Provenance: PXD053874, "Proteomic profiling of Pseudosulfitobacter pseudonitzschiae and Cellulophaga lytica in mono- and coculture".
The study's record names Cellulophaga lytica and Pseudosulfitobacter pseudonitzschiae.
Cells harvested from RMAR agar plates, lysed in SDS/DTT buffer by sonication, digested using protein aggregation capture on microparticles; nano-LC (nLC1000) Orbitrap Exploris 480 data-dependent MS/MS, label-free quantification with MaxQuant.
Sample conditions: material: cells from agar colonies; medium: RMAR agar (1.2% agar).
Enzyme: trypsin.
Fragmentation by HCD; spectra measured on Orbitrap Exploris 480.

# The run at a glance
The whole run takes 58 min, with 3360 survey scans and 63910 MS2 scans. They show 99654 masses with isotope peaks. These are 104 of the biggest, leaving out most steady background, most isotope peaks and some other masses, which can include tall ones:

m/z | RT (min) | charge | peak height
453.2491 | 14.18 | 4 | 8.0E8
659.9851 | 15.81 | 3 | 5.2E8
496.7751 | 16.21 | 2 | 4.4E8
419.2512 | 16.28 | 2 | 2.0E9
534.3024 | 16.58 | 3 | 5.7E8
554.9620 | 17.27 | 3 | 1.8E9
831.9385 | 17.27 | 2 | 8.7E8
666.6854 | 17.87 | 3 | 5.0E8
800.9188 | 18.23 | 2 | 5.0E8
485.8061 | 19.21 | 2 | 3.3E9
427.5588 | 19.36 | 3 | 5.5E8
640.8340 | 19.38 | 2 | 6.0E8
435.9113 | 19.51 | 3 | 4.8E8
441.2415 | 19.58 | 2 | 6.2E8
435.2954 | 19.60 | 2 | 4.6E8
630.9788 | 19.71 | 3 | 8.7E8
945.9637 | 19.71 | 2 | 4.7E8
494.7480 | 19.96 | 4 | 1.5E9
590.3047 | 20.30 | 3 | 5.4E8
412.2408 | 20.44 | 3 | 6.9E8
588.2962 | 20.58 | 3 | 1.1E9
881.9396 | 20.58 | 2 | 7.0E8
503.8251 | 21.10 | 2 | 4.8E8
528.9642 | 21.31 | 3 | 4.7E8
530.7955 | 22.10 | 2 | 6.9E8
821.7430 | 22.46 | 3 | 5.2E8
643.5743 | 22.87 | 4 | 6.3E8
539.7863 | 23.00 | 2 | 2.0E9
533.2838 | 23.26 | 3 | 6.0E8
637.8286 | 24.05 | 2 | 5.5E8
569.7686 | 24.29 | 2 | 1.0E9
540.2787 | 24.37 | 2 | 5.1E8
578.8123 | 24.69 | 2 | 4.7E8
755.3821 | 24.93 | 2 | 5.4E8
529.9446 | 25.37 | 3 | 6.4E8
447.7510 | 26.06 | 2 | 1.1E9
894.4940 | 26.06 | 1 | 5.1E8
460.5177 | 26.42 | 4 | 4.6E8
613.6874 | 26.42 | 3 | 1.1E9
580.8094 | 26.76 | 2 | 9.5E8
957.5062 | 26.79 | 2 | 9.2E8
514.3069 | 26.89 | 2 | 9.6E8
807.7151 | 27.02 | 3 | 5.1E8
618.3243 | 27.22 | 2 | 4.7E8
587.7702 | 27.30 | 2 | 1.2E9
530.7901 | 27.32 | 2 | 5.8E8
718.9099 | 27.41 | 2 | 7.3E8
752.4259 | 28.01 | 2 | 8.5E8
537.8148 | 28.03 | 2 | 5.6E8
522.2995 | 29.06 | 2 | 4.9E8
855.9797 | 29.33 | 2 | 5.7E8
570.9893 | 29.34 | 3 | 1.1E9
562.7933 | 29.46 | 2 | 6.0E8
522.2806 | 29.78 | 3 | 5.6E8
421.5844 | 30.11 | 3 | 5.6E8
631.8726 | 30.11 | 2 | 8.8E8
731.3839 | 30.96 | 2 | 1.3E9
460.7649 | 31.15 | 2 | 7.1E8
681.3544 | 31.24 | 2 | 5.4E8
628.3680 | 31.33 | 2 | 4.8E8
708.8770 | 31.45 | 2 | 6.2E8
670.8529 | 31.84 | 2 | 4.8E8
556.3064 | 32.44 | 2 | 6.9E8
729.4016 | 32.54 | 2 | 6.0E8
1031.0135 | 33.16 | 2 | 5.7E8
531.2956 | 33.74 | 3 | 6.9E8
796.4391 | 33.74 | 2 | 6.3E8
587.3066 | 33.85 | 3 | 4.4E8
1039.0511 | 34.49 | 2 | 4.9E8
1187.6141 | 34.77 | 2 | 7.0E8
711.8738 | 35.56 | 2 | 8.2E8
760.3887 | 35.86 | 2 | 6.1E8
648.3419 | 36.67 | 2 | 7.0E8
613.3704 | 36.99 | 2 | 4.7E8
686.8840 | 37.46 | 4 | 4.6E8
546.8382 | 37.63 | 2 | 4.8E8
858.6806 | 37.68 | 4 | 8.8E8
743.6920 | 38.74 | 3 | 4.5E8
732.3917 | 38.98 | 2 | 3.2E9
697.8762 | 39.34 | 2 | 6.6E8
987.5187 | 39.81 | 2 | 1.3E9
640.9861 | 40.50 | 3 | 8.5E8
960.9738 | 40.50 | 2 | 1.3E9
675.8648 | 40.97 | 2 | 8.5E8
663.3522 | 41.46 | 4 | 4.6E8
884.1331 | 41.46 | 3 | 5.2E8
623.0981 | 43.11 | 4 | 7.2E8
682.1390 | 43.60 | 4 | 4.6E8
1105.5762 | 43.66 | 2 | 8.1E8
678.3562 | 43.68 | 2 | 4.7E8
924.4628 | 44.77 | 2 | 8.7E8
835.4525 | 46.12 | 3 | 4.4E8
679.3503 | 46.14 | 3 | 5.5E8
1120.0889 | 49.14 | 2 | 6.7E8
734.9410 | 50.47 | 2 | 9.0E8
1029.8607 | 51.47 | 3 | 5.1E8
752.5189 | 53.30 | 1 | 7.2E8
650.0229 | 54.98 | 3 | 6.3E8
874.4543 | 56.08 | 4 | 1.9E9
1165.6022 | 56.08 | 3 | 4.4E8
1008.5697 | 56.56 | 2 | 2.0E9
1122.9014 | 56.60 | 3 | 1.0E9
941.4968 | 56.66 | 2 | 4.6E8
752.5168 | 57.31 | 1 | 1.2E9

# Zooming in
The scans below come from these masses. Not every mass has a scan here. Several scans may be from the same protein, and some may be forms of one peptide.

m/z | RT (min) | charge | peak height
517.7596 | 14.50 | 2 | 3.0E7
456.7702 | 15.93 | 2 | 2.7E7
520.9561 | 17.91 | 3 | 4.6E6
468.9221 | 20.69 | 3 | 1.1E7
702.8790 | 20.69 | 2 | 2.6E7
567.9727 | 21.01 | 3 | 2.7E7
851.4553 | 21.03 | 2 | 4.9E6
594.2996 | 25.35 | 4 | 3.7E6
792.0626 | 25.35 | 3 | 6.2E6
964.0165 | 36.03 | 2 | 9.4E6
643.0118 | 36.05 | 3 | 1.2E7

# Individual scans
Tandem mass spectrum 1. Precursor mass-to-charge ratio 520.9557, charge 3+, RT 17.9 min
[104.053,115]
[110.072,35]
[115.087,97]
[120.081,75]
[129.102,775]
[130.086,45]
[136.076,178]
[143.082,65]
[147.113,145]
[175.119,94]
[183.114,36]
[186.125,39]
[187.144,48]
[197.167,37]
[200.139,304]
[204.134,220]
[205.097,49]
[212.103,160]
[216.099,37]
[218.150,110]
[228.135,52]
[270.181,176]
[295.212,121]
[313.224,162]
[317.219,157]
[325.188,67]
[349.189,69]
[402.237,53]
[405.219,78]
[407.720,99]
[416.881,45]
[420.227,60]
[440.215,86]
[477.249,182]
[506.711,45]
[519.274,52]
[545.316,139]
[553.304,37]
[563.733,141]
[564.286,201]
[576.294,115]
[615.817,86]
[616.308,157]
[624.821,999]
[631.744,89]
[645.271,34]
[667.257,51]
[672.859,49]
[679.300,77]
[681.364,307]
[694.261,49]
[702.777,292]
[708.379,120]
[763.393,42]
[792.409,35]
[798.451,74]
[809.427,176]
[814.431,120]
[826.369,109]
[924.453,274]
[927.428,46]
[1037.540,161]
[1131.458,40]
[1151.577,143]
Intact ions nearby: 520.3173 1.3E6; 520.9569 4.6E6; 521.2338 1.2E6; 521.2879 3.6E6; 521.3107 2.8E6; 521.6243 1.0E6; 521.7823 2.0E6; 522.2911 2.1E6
Top hit: AKLPNLDTYNQKR
Probability correct: 99%
Not ruled out: none in contention
Source protein: DegT/DnrJ/EryC1/StrS aminotransferase (Celly_1620, F0RAA0)
Fragment ions: 624.821 -> y10^2+, 681.364 -> y11^2+, 200.139 -> b2, 924.453 -> y7, 136.076 -> imm Y, 809.427 -> y6, 313.224 -> b3, 1037.540 -> y8, 212.103 -> int PN, 616.308 -> y10-17^2+, 1151.577 -> y9, 545.316 -> y4, 295.212 -> b3-18, 708.379 -> y5, 576.294 -> y9^2+, 175.119 -> y1, 615.817 -> y10-18^2+, 405.219 -> y6^2+, 519.274 -> y8^2+, 416.881 -> y10^3+, 183.114 -> b2-17
Further peaks fit a co-eluting peptide: INPDSLPTGK (2+), giving 147.113 -> y1, 204.134 -> y2, 228.135 -> b2, 325.188 -> b3, 402.237 -> y4, 440.215 -> b4, 814.431 -> y8

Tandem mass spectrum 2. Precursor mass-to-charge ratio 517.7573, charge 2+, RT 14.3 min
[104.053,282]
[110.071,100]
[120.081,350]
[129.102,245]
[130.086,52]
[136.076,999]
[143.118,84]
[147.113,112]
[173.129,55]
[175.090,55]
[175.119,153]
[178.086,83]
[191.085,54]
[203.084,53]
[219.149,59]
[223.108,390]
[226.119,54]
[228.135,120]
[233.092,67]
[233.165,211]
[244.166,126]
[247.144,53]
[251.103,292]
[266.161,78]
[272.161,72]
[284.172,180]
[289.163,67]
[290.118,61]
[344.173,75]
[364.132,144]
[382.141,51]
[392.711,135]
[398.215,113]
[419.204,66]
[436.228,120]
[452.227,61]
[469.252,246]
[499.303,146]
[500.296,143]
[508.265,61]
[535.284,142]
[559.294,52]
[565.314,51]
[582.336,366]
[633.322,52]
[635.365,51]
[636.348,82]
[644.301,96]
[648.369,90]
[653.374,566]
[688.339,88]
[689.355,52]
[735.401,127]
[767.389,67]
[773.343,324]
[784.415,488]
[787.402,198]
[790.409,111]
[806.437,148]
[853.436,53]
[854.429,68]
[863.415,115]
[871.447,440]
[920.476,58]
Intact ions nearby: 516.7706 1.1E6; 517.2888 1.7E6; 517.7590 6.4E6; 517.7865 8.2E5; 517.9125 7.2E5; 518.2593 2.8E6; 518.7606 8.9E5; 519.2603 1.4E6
Top hit: YSMALANHK
Probability correct: 99%
Not ruled out: none in contention
Source protein: DegT/DnrJ/EryC1/StrS aminotransferase (Celly_1620, F0RAA0)
Fragment ions: 136.076 -> imm Y, 653.374 -> y6, 784.415 -> y7, 871.447 -> y8, 223.108 -> a2, 582.336 -> y5, 251.103 -> b2, 104.053 -> imm M, 469.252 -> y4, 129.102 -> y1-18, 284.172 -> y2, 364.132 -> b3-18, 392.711 -> y7^2+, 436.228 -> y8^2+, 398.215 -> y3, 147.113 -> y1, 110.071 -> imm H, 636.348 -> y6-17, 266.161 -> y2-18, 767.389 -> y7-17, 233.092 -> b2-18, 290.118 -> int SMA, 452.227 -> y4-17, 175.090 -> int MA-28, 203.084 -> int MA, 853.436 -> y8-18, 130.086 -> y1-17, 565.314 -> y5-17, 382.141 -> b3
Further peaks fit a co-eluting peptide: LNASIATTSR (2+), giving 175.119 -> y1, 228.135 -> b2, 535.284 -> y5, 648.369 -> y6, 735.401 -> y7, 806.437 -> y8, 920.476 -> y9

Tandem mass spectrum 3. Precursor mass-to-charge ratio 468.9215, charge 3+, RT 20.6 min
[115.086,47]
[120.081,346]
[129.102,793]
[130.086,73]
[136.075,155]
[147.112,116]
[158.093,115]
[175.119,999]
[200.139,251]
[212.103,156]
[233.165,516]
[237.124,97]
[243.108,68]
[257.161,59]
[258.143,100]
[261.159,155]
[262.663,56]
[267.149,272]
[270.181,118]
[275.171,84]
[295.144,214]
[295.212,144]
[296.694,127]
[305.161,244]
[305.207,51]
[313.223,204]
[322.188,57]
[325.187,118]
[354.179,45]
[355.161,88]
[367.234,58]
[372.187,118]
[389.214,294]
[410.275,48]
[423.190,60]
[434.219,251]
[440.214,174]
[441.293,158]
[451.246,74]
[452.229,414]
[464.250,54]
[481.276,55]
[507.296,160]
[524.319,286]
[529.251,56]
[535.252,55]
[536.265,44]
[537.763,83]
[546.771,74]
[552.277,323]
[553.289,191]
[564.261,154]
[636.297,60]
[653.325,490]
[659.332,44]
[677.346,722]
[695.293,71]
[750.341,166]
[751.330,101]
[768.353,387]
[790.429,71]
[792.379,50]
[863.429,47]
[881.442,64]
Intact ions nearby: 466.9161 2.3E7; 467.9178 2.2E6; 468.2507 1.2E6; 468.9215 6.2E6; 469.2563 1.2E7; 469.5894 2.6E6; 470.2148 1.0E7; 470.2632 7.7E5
Against scan 1, this peptide measures about 156.10 Da lighter. Recurring here: scan 1's b2 and b3. Moved by the same mass: scan 1's y4 to 389.214 (y3 here), y5 to 552.277 (y4 here), y6 to 653.325 (y5 here), y7 to 768.353 (y6 here), y8 to 881.442 (y7 here).
Top hit: AKLPNLDTYNQK
Probability correct: 99%
Not ruled out: none in contention
Source protein: DegT/DnrJ/EryC1/StrS aminotransferase (Celly_1620, F0RAA0)
Fragment ions: 129.102 -> y1-18, 653.325 -> y5, 768.353 -> y6, 552.277 -> y4, 389.214 -> y3, 524.319 -> b5, 200.139 -> b2, 313.223 -> b3, 440.214 -> int PNLD, 750.341 -> y6-18, 507.296 -> b5-17, 136.075 -> imm Y, 295.212 -> b3-18, 325.187 -> int LPN, 372.187 -> y3-17, 147.112 -> y1, 751.330 -> y6-17, 258.143 -> y2-17, 275.171 -> y2, 537.763 -> y9-18^2+, 546.771 -> y9^2+, 130.086 -> y1-17, 881.442 -> y7, 636.297 -> y5-17, 257.161 -> y2-18, 262.663 -> b5^2+, 535.252 -> y4-17, 410.275 -> b4, 863.429 -> y7-18

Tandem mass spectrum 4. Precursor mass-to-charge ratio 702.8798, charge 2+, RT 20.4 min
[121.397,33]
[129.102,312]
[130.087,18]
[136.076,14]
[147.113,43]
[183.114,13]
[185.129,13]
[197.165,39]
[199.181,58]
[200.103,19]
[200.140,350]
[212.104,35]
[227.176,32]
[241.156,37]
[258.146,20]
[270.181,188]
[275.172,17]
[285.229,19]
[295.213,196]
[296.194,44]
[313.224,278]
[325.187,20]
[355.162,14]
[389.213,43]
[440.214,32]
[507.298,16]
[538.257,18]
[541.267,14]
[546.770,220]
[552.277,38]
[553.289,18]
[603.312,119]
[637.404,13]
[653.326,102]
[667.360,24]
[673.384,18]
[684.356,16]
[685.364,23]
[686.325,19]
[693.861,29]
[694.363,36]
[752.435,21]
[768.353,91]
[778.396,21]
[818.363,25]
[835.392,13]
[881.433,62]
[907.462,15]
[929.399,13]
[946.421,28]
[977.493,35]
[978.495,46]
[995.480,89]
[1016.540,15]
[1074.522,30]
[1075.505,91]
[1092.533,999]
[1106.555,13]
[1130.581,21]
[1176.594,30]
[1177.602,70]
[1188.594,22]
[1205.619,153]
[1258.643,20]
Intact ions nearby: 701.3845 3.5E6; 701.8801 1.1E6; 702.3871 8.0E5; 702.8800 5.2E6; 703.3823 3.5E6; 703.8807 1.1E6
The same neutral mass as scan 3, in a different charge state and at about the same time. The peaks in common include scan 3's y1, y2, y3, y4, y5, y6, y7 and y9^2+.
Top hit: AKLPNLDTYNQK
Probability correct: 99%
Not ruled out: none in contention
Source protein: DegT/DnrJ/EryC1/StrS aminotransferase (Celly_1620, F0RAA0)
Fragment ions: 1092.533 -> y9, 200.140 -> b2, 129.102 -> y1-18, 313.224 -> b3, 546.770 -> y9^2+, 295.213 -> b3-18, 1205.619 -> y10, 603.312 -> y10^2+, 653.326 -> y5, 1075.505 -> y9-17, 768.353 -> y6, 995.480 -> y8, 881.433 -> y7, 296.194 -> b3-17, 389.213 -> y3, 147.113 -> y1, 552.277 -> y4, 694.363 -> parent-17^2+, 212.104 -> int PN, 440.214 -> int PNLD, 1074.522 -> y9-18, 667.360 -> y11^2+, 1188.594 -> y10-17, 1130.581 -> b10, 752.435 -> b7, 258.146 -> y2-17, 1258.643 -> b11, 325.187 -> int LPN, 285.229 -> a3, 538.257 -> y9-17^2+, 130.087 -> y1-17, 275.172 -> y2, 507.298 -> b5-17, 1016.540 -> b9, 136.076 -> imm Y, 183.114 -> b2-17, 637.404 -> b6

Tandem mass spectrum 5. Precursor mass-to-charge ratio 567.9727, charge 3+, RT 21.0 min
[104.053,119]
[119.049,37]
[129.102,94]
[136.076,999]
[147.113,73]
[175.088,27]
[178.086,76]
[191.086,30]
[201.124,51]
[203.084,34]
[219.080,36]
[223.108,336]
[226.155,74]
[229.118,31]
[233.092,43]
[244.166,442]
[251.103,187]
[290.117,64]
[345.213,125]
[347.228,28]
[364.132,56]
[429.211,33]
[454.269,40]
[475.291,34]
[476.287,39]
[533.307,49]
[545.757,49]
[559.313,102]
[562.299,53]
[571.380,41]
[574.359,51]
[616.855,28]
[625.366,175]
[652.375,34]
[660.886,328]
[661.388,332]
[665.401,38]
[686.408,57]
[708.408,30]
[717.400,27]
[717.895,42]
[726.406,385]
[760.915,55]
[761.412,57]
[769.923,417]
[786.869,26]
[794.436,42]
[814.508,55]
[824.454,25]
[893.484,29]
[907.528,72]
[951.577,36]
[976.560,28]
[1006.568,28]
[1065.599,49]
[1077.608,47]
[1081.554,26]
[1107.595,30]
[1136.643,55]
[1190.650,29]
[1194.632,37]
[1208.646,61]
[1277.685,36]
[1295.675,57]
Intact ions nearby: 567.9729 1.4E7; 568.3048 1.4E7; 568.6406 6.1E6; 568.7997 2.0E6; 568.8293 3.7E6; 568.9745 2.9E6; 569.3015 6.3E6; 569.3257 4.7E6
Compared with scan 2, the neutral mass is about 667.40 Da heavier. Shared peaks include that scan's b2 and y1. Moved by the same mass, divided by the ion's charge: scan 2's y3 to 1065.599 (y9 here), y4 to 1136.643 (y10 here), y7^2+ to 726.406 (y13^2+ here), y8^2+ to 769.923 (y14^2+ here).
Top hit: YSMALANHKDIITPK
Probability correct: 99%
Not ruled out: none in contention
Source protein: DegT/DnrJ/EryC1/StrS aminotransferase (Celly_1620, F0RAA0)
Fragment ions: 136.076 -> imm Y, 244.166 -> y2, 769.923 -> y14^2+, 726.406 -> y13^2+, 223.108 -> a2, 661.388 -> y12^2+ 13C, 660.886 -> y12^2+, 251.103 -> b2, 625.366 -> y11^2+, 345.213 -> y3, 104.053 -> imm M, 129.102 -> y1-18, 226.155 -> y2-18, 147.113 -> y1, 290.117 -> int SMA, 686.408 -> y6, 761.412 -> y14-17^2+, 364.132 -> b3-18, 1136.643 -> y10, 760.915 -> y14-18^2+, 814.508 -> y7, 562.299 -> parent-17^3+, 201.124 -> int DI-28, 1065.599 -> y9, 533.307 -> y9^2+, 233.092 -> b2-18, 717.895 -> y13-17^2+, 571.380 -> y5, 476.287 -> y8^2+, 219.080 -> int SM, 652.375 -> y12-17^2+, 203.084 -> int MA, 229.118 -> int DI, 191.086 -> int SM-28, 616.855 -> y11-17^2+, 717.400 -> y13-18^2+, 175.088 -> int MA-28

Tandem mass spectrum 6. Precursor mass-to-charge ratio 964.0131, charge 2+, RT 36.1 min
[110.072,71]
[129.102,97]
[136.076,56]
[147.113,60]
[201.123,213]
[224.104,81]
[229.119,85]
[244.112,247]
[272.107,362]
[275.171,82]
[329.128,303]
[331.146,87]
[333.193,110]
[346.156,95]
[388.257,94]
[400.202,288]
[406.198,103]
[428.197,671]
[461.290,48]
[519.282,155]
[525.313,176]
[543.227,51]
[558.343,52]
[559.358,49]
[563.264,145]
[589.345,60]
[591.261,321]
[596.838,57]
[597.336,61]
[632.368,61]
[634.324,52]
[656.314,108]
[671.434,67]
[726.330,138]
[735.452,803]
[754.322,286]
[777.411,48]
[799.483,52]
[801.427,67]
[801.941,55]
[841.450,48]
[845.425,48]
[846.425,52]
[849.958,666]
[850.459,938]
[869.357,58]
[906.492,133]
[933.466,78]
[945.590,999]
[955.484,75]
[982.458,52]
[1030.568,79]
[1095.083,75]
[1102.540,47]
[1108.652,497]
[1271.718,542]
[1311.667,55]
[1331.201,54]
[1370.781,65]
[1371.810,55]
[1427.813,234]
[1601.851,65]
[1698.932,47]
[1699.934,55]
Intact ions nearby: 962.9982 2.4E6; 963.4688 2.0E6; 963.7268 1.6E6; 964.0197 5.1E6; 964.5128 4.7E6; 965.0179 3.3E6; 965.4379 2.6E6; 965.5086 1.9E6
Top hit: DIPC[+71.0371]GVYYPIPLHLQK
Probability correct: 90%
Not ruled out: none in contention
Source protein: DegT/DnrJ/EryC1/StrS aminotransferase (Celly_1620, F0RAA0)
Fragment ions: 945.590 -> y8, 850.459 -> y14^2+ 13C, 735.452 -> y6, 428.197 -> int PC[+71.0371]GV, 849.958 -> y14^2+, 1271.718 -> y10, 1108.652 -> y9, 272.107 -> int PC[+71.0371], 591.261 -> int PC[+71.0371]GVY, 329.128 -> int PC[+71.0371]G, 754.322 -> int PC[+71.0371]GVYY, 244.112 -> int PC[+71.0371]-28, 1427.813 -> y12, 201.123 -> a2, 525.313 -> y4, 906.492 -> y15^2+, 656.314 -> b6, 129.102 -> y1-18, 388.257 -> y3, 331.146 -> int C[+71.0371]GV, 229.119 -> b2, 275.171 -> y2, 955.484 -> parent-17^2+, 110.072 -> imm H, 801.427 -> y13^2+, 1370.781 -> y11, 1601.851 -> y13, 589.345 -> int PLHLQ, 147.113 -> y1, 136.076 -> imm Y, 1699.934 -> y14 13C, 558.343 -> int PIPLH, 841.450 -> y14-17^2+, 461.290 -> int IPLH, 1698.932 -> y14

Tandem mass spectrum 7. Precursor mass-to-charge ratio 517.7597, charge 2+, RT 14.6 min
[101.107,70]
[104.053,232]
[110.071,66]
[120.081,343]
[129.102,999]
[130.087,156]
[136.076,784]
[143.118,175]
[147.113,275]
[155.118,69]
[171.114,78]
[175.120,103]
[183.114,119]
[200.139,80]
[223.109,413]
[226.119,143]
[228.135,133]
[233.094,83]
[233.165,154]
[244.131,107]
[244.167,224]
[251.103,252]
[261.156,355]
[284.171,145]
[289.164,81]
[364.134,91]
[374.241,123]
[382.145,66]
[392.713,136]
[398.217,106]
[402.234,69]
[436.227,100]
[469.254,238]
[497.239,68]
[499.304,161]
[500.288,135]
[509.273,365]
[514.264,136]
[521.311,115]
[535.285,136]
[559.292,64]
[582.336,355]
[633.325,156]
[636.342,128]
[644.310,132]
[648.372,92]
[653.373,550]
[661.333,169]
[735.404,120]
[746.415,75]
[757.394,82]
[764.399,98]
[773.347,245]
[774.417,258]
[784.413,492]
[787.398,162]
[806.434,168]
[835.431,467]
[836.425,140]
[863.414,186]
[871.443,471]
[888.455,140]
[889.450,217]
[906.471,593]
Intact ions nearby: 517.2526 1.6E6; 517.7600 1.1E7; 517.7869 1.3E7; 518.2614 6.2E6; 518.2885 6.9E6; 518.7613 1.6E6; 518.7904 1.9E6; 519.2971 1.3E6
Same precursor as scan 2 and at about the same time. The peaks in common include scan 2's y3, y4, y5, y6, y7, y7^2+, y8 and y8^2+.
Top hit: YSMALANHK
Probability correct: 99%
Not ruled out: none in contention
Source protein: DegT/DnrJ/EryC1/StrS aminotransferase (Celly_1620, F0RAA0)
Fragment ions: 129.102 -> y1-18, 136.076 -> imm Y, 653.373 -> y6, 784.413 -> y7, 871.443 -> y8, 223.109 -> a2, 582.336 -> y5, 147.113 -> y1, 251.103 -> b2, 469.254 -> y4, 104.053 -> imm M, 130.087 -> y1-17, 284.171 -> y2, 392.713 -> y7^2+, 636.342 -> y6-17, 398.217 -> y3, 436.227 -> y8^2+, 364.134 -> b3-18, 233.094 -> b2-18, 101.107 -> imm K, 110.071 -> imm H, 382.145 -> b3
Further peaks fit a co-eluting peptide: KAAQDFLNK (2+), giving 200.139 -> b2, 261.156 -> y2, 374.241 -> y3, 514.264 -> b5, 521.311 -> y4, 661.333 -> b6, 764.399 -> y6, 774.417 -> b7, 835.431 -> y7, 888.455 -> b8, 906.471 -> y8

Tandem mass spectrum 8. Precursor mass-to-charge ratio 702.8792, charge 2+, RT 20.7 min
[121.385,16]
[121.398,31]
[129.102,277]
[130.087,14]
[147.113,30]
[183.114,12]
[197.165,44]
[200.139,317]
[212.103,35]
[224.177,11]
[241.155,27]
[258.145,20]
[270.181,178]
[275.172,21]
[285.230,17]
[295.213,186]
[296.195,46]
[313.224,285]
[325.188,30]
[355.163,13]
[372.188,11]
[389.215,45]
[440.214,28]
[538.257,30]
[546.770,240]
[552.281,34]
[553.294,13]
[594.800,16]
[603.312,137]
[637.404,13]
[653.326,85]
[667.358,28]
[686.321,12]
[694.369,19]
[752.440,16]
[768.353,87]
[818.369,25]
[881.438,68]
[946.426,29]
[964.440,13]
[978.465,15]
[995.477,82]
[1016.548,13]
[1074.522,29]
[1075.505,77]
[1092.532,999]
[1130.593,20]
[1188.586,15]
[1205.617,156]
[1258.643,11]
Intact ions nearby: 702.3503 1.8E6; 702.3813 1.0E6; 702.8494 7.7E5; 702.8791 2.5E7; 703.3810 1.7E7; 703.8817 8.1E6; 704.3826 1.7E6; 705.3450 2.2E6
The same neutral mass as scan 3, at another charge and at about the same time. Shared peaks include that scan's y1, y2, y3, y4, y5, y6, y7 and y9^2+.
Top hit: AKLPNLDTYNQK
Probability correct: 99%
Not ruled out: none in contention
Source protein: DegT/DnrJ/EryC1/StrS aminotransferase (Celly_1620, F0RAA0)
Fragment ions: 1092.532 -> y9, 200.139 -> b2, 313.224 -> b3, 129.102 -> y1-18, 546.770 -> y9^2+, 295.213 -> b3-18, 1205.617 -> y10, 603.312 -> y10^2+, 768.353 -> y6, 653.326 -> y5, 995.477 -> y8, 1075.505 -> y9-17, 881.438 -> y7, 296.195 -> b3-17, 389.215 -> y3, 212.103 -> int PN, 552.281 -> y4, 325.188 -> int LPN, 147.113 -> y1, 538.257 -> y9-17^2+, 1074.522 -> y9-18, 440.214 -> int PNLD, 667.358 -> y11^2+, 275.172 -> y2, 258.145 -> y2-17, 1130.593 -> b10, 694.369 -> parent-17^2+, 285.230 -> a3, 594.800 -> y10-17^2+, 1188.586 -> y10-17, 130.087 -> y1-17, 1016.548 -> b9, 637.404 -> b6, 183.114 -> b2-17, 372.188 -> y3-17, 1258.643 -> b11

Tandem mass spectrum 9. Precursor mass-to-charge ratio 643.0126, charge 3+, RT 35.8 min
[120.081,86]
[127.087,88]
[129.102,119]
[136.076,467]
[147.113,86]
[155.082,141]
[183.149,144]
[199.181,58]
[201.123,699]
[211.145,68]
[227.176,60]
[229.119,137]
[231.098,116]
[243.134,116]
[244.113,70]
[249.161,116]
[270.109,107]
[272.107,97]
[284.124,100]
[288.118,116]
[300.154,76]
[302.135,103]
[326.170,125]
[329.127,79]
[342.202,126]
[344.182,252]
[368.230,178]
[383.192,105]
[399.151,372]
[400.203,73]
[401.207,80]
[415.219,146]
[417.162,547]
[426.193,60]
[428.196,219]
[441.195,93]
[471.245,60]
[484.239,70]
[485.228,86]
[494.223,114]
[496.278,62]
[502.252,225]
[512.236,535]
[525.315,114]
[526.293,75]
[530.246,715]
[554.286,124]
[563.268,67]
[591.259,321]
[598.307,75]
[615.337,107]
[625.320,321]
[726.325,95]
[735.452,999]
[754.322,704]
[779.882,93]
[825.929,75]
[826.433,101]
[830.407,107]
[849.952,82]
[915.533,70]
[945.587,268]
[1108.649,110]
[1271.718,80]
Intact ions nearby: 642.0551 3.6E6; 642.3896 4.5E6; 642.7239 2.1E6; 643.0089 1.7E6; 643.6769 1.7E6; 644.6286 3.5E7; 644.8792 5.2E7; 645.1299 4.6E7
Same neutral mass as scan 6, at another charge and at about the same time. The peaks in common include that scan's b2, y1, y4, y6, y8, y9, y10 and y14^2+.
Top hit: DIPC[+71.0371]GVYYPIPLHLQK
Probability correct: 90%
Not ruled out: none in contention
Source protein: DegT/DnrJ/EryC1/StrS aminotransferase (Celly_1620, F0RAA0)
Fragment ions: 735.452 -> y6, 754.322 -> int PC[+71.0371]GVYY, 201.123 -> a2, 136.076 -> imm Y, 591.259 -> int PC[+71.0371]GVY, 945.587 -> y8, 428.196 -> int PC[+71.0371]GV, 368.230 -> y6^2+, 229.119 -> b2, 326.170 -> b3, 129.102 -> y1-18, 525.315 -> y4, 1108.649 -> y9, 147.113 -> y1, 849.952 -> y14^2+, 1271.718 -> y10, 329.127 -> int PC[+71.0371]G

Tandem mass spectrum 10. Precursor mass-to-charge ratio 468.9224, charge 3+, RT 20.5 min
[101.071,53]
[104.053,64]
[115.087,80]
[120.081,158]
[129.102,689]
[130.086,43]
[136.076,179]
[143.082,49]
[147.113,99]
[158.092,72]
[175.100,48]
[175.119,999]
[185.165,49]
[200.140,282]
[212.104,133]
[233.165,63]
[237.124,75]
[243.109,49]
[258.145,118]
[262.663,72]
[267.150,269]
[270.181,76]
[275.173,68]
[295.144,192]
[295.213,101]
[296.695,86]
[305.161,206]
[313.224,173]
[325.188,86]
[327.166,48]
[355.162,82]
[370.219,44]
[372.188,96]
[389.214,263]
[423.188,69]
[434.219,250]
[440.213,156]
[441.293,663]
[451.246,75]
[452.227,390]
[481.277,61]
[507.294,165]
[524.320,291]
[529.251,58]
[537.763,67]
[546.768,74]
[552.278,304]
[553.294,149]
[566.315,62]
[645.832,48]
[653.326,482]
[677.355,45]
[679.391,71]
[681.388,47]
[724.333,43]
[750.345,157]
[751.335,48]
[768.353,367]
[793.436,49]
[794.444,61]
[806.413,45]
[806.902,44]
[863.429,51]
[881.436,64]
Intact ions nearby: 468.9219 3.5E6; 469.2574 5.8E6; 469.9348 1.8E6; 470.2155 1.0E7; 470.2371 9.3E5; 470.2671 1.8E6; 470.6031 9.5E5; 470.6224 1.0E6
The same neutral mass as scan 4, at another charge and at about the same time. Shared peaks include that scan's y1, y2, y3, y4, y5, y6, y7 and y9^2+.
Top hit: AKLPNLDTYNQK
Probability correct: 99%
Not ruled out: none in contention
Source protein: DegT/DnrJ/EryC1/StrS aminotransferase (Celly_1620, F0RAA0)
Fragment ions: 129.102 -> y1-18, 653.326 -> y5, 768.353 -> y6, 552.278 -> y4, 524.320 -> b5, 200.140 -> b2, 389.214 -> y3, 136.076 -> imm Y, 313.224 -> b3, 507.294 -> b5-17, 750.345 -> y6-18, 440.213 -> int PNLD, 258.145 -> y2-17, 295.213 -> b3-18, 147.113 -> y1, 372.188 -> y3-17, 325.188 -> int LPN, 546.768 -> y9^2+, 262.663 -> b5^2+, 275.173 -> y2, 537.763 -> y9-18^2+, 881.436 -> y7, 101.071 -> imm Q, 863.429 -> y7-18, 327.166 -> y5^2+, 130.086 -> y1-17

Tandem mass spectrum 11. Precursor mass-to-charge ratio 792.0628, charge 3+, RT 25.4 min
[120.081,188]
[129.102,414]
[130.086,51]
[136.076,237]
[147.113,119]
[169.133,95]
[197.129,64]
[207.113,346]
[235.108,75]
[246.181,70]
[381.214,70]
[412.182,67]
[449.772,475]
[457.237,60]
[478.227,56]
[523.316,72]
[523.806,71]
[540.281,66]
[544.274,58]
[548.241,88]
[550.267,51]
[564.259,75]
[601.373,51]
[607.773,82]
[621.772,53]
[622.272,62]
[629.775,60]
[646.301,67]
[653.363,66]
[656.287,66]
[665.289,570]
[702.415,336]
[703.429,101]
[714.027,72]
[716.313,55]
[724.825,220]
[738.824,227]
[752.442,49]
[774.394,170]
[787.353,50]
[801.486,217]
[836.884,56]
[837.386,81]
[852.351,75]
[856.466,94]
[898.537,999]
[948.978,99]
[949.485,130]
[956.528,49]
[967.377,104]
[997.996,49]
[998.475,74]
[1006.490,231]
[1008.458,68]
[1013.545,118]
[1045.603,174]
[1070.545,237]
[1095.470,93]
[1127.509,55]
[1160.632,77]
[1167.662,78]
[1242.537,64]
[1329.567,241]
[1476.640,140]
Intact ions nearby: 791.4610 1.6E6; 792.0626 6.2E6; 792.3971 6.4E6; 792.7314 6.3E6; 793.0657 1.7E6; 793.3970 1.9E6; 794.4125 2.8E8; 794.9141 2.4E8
Top hit: AYKDSRYNESDFPVTNQLVK
Probability correct: 99%
Not ruled out: none in contention
Source protein: DegT/DnrJ/EryC1/StrS aminotransferase (Celly_1620, F0RAA0)
Fragment ions: 898.537 -> y8, 665.289 -> b11^2+, 449.772 -> y8^2+, 129.102 -> y1-18, 207.113 -> a2, 702.415 -> y6, 1329.567 -> b11, 1070.545 -> y18^2+, 136.076 -> imm Y, 1006.490 -> y17^2+, 738.824 -> b12^2+, 801.486 -> y7, 120.081 -> imm F, 1045.603 -> y9, 1476.640 -> b12, 949.485 -> y16^2+ 13C, 147.113 -> y1, 948.978 -> y16^2+, 169.133 -> int PV-28, 548.241 -> b5-17, 607.773 -> b10^2+, 837.386 -> b14^2+ 13C, 1160.632 -> y10, 235.108 -> b2, 564.259 -> b9^2+, 998.475 -> b8, 714.027 -> y18^3+, 246.181 -> y2, 1008.458 -> b17^2+, 656.287 -> b11-18^2+, 540.281 -> int PVTNQ, 653.363 -> int PVTNQL, 197.129 -> int PV, 457.237 -> int TNQL, 836.884 -> b14^2+, 478.227 -> b4, 1127.509 -> b9, 130.086 -> y1-17, 601.373 -> y5, 787.353 -> b13^2+

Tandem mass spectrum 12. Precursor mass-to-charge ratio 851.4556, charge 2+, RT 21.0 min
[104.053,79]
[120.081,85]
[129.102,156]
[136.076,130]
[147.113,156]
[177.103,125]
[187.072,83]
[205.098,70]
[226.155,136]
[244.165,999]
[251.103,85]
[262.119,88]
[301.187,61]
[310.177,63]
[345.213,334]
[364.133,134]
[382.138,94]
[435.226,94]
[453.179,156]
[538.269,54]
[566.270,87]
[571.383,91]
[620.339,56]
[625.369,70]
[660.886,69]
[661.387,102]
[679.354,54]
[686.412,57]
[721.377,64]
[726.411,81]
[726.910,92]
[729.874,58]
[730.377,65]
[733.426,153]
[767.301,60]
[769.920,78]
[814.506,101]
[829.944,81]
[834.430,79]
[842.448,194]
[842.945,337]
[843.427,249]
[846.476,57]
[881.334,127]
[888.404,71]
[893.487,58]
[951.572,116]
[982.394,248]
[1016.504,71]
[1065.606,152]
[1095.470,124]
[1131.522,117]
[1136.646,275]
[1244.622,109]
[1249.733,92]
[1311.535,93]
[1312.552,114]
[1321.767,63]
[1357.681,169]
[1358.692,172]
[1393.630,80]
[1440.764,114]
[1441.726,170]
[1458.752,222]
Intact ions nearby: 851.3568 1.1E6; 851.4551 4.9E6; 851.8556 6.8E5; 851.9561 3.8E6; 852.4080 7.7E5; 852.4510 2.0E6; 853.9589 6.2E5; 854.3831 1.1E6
The same neutral mass as scan 5, at another charge and at about the same time. Shared peaks include that scan's y6, y7, y9, y10, y11^2+, y12^2+, y13^2+ and y14^2+.
Top hit: YSMALANHKDIITPK
Probability correct: 99%
Not ruled out: none in contention
Source protein: DegT/DnrJ/EryC1/StrS aminotransferase (Celly_1620, F0RAA0)
Fragment ions: 244.165 -> y2, 842.945 -> parent-17^2+, 345.213 -> y3, 1136.646 -> y10, 1458.752 -> b13, 842.448 -> parent-18^2+, 1358.692 -> b12 13C, 1441.726 -> b13-17, 1357.681 -> b12, 129.102 -> y1-18, 453.179 -> b4, 147.113 -> y1, 1065.606 -> y9, 226.155 -> y2-18, 364.133 -> b3-18, 136.076 -> imm Y, 1131.522 -> b10, 951.572 -> y8, 1244.622 -> b11, 661.387 -> y12^2+ 13C, 814.506 -> y7, 382.138 -> b3, 726.910 -> y13^2+ 13C, 1249.733 -> y11, 571.383 -> y5, 566.270 -> b5, 251.103 -> b2, 726.411 -> y13^2+, 104.053 -> imm M, 769.920 -> y14^2+, 1016.504 -> b9, 888.404 -> b8, 625.369 -> y11^2+, 660.886 -> y12^2+, 730.377 -> b13^2+ 13C, 729.874 -> b13^2+, 686.412 -> y6, 679.354 -> b12^2+, 538.269 -> a5

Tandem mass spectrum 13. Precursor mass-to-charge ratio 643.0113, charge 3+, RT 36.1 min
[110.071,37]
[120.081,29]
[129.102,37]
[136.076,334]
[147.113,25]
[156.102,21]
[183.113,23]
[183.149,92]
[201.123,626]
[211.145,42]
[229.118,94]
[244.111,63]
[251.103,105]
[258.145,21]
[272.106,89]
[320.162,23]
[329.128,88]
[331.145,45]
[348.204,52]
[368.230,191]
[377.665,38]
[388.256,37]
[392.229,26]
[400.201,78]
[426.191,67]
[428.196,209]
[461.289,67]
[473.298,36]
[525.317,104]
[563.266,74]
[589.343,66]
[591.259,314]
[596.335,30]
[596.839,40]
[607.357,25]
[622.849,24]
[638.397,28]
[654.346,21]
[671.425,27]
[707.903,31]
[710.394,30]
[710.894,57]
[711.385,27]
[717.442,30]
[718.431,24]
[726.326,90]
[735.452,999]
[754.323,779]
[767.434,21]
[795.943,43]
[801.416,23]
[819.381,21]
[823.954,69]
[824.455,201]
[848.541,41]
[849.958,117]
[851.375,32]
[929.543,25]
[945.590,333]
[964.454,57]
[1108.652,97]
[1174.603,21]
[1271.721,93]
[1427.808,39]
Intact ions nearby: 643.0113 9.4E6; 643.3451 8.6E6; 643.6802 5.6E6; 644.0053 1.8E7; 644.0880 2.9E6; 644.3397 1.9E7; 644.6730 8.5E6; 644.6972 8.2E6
The same neutral mass as scan 6, at another charge and at about the same time. Recurring here: scan 6's y3, y4, y6, y8, y9, y10, y12 and y14^2+.
Top hit: DIPC[+71.0371]GVYYPIPLHLQK
Probability correct: 90%
Not ruled out: none in contention
Source protein: DegT/DnrJ/EryC1/StrS aminotransferase (Celly_1620, F0RAA0)
Fragment ions: 735.452 -> y6, 754.323 -> int PC[+71.0371]GVYY, 201.123 -> a2, 136.076 -> imm Y, 945.590 -> y8, 591.259 -> int PC[+71.0371]GVY, 428.196 -> int PC[+71.0371]GV, 368.230 -> y6^2+, 849.958 -> y14^2+, 525.317 -> y4, 1108.652 -> y9, 229.118 -> b2, 1271.721 -> y10, 183.149 -> int IP-28, 272.106 -> int PC[+71.0371], 329.128 -> int PC[+71.0371]G, 461.289 -> int IPLH, 589.343 -> int PLHLQ, 244.111 -> int PC[+71.0371]-28, 348.204 -> int PLH, 331.145 -> int C[+71.0371]GV, 211.145 -> int IP, 848.541 -> y7, 1427.808 -> y12, 129.102 -> y1-18, 110.071 -> imm H, 388.256 -> y3, 473.298 -> y8^2+, 638.397 -> y5, 671.425 -> int PIPLHL, 147.113 -> y1, 718.431 -> y6-17, 320.162 -> int GVY, 258.145 -> y2-17

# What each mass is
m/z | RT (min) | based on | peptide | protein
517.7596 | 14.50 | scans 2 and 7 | YSMALANHK | DegT/DnrJ/EryC1/StrS aminotransferase (F0RAA0)
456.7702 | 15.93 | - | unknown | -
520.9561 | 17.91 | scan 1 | AKLPNLDTYNQKR | DegT/DnrJ/EryC1/StrS aminotransferase (F0RAA0)
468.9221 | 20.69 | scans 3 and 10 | AKLPNLDTYNQK | DegT/DnrJ/EryC1/StrS aminotransferase (F0RAA0)
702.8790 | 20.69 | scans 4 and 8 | AKLPNLDTYNQK | DegT/DnrJ/EryC1/StrS aminotransferase (F0RAA0)
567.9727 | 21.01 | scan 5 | YSMALANHKDIITPK | DegT/DnrJ/EryC1/StrS aminotransferase (F0RAA0)
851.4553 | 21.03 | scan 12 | YSMALANHKDIITPK | DegT/DnrJ/EryC1/StrS aminotransferase (F0RAA0)
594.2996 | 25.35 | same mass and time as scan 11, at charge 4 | AYKDSRYNESDFPVTNQLVK | DegT/DnrJ/EryC1/StrS aminotransferase (F0RAA0)
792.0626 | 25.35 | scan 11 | AYKDSRYNESDFPVTNQLVK | DegT/DnrJ/EryC1/StrS aminotransferase (F0RAA0)
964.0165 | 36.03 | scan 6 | DIPC[+71.0371]GVYYPIPLHLQK | DegT/DnrJ/EryC1/StrS aminotransferase (F0RAA0)
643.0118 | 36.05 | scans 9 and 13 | DIPC[+71.0371]GVYYPIPLHLQK | DegT/DnrJ/EryC1/StrS aminotransferase (F0RAA0)

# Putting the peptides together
- Scans 1, 2, 3, 4, 5, 6, 7, 8, 9, 10, 11, 12 and 13: 6 peptides of DegT/DnrJ/EryC1/StrS aminotransferase (Celly_1620, F0RAA0). These scans cover residues 242-254, 261-275 and 315-350 of its 379 residues.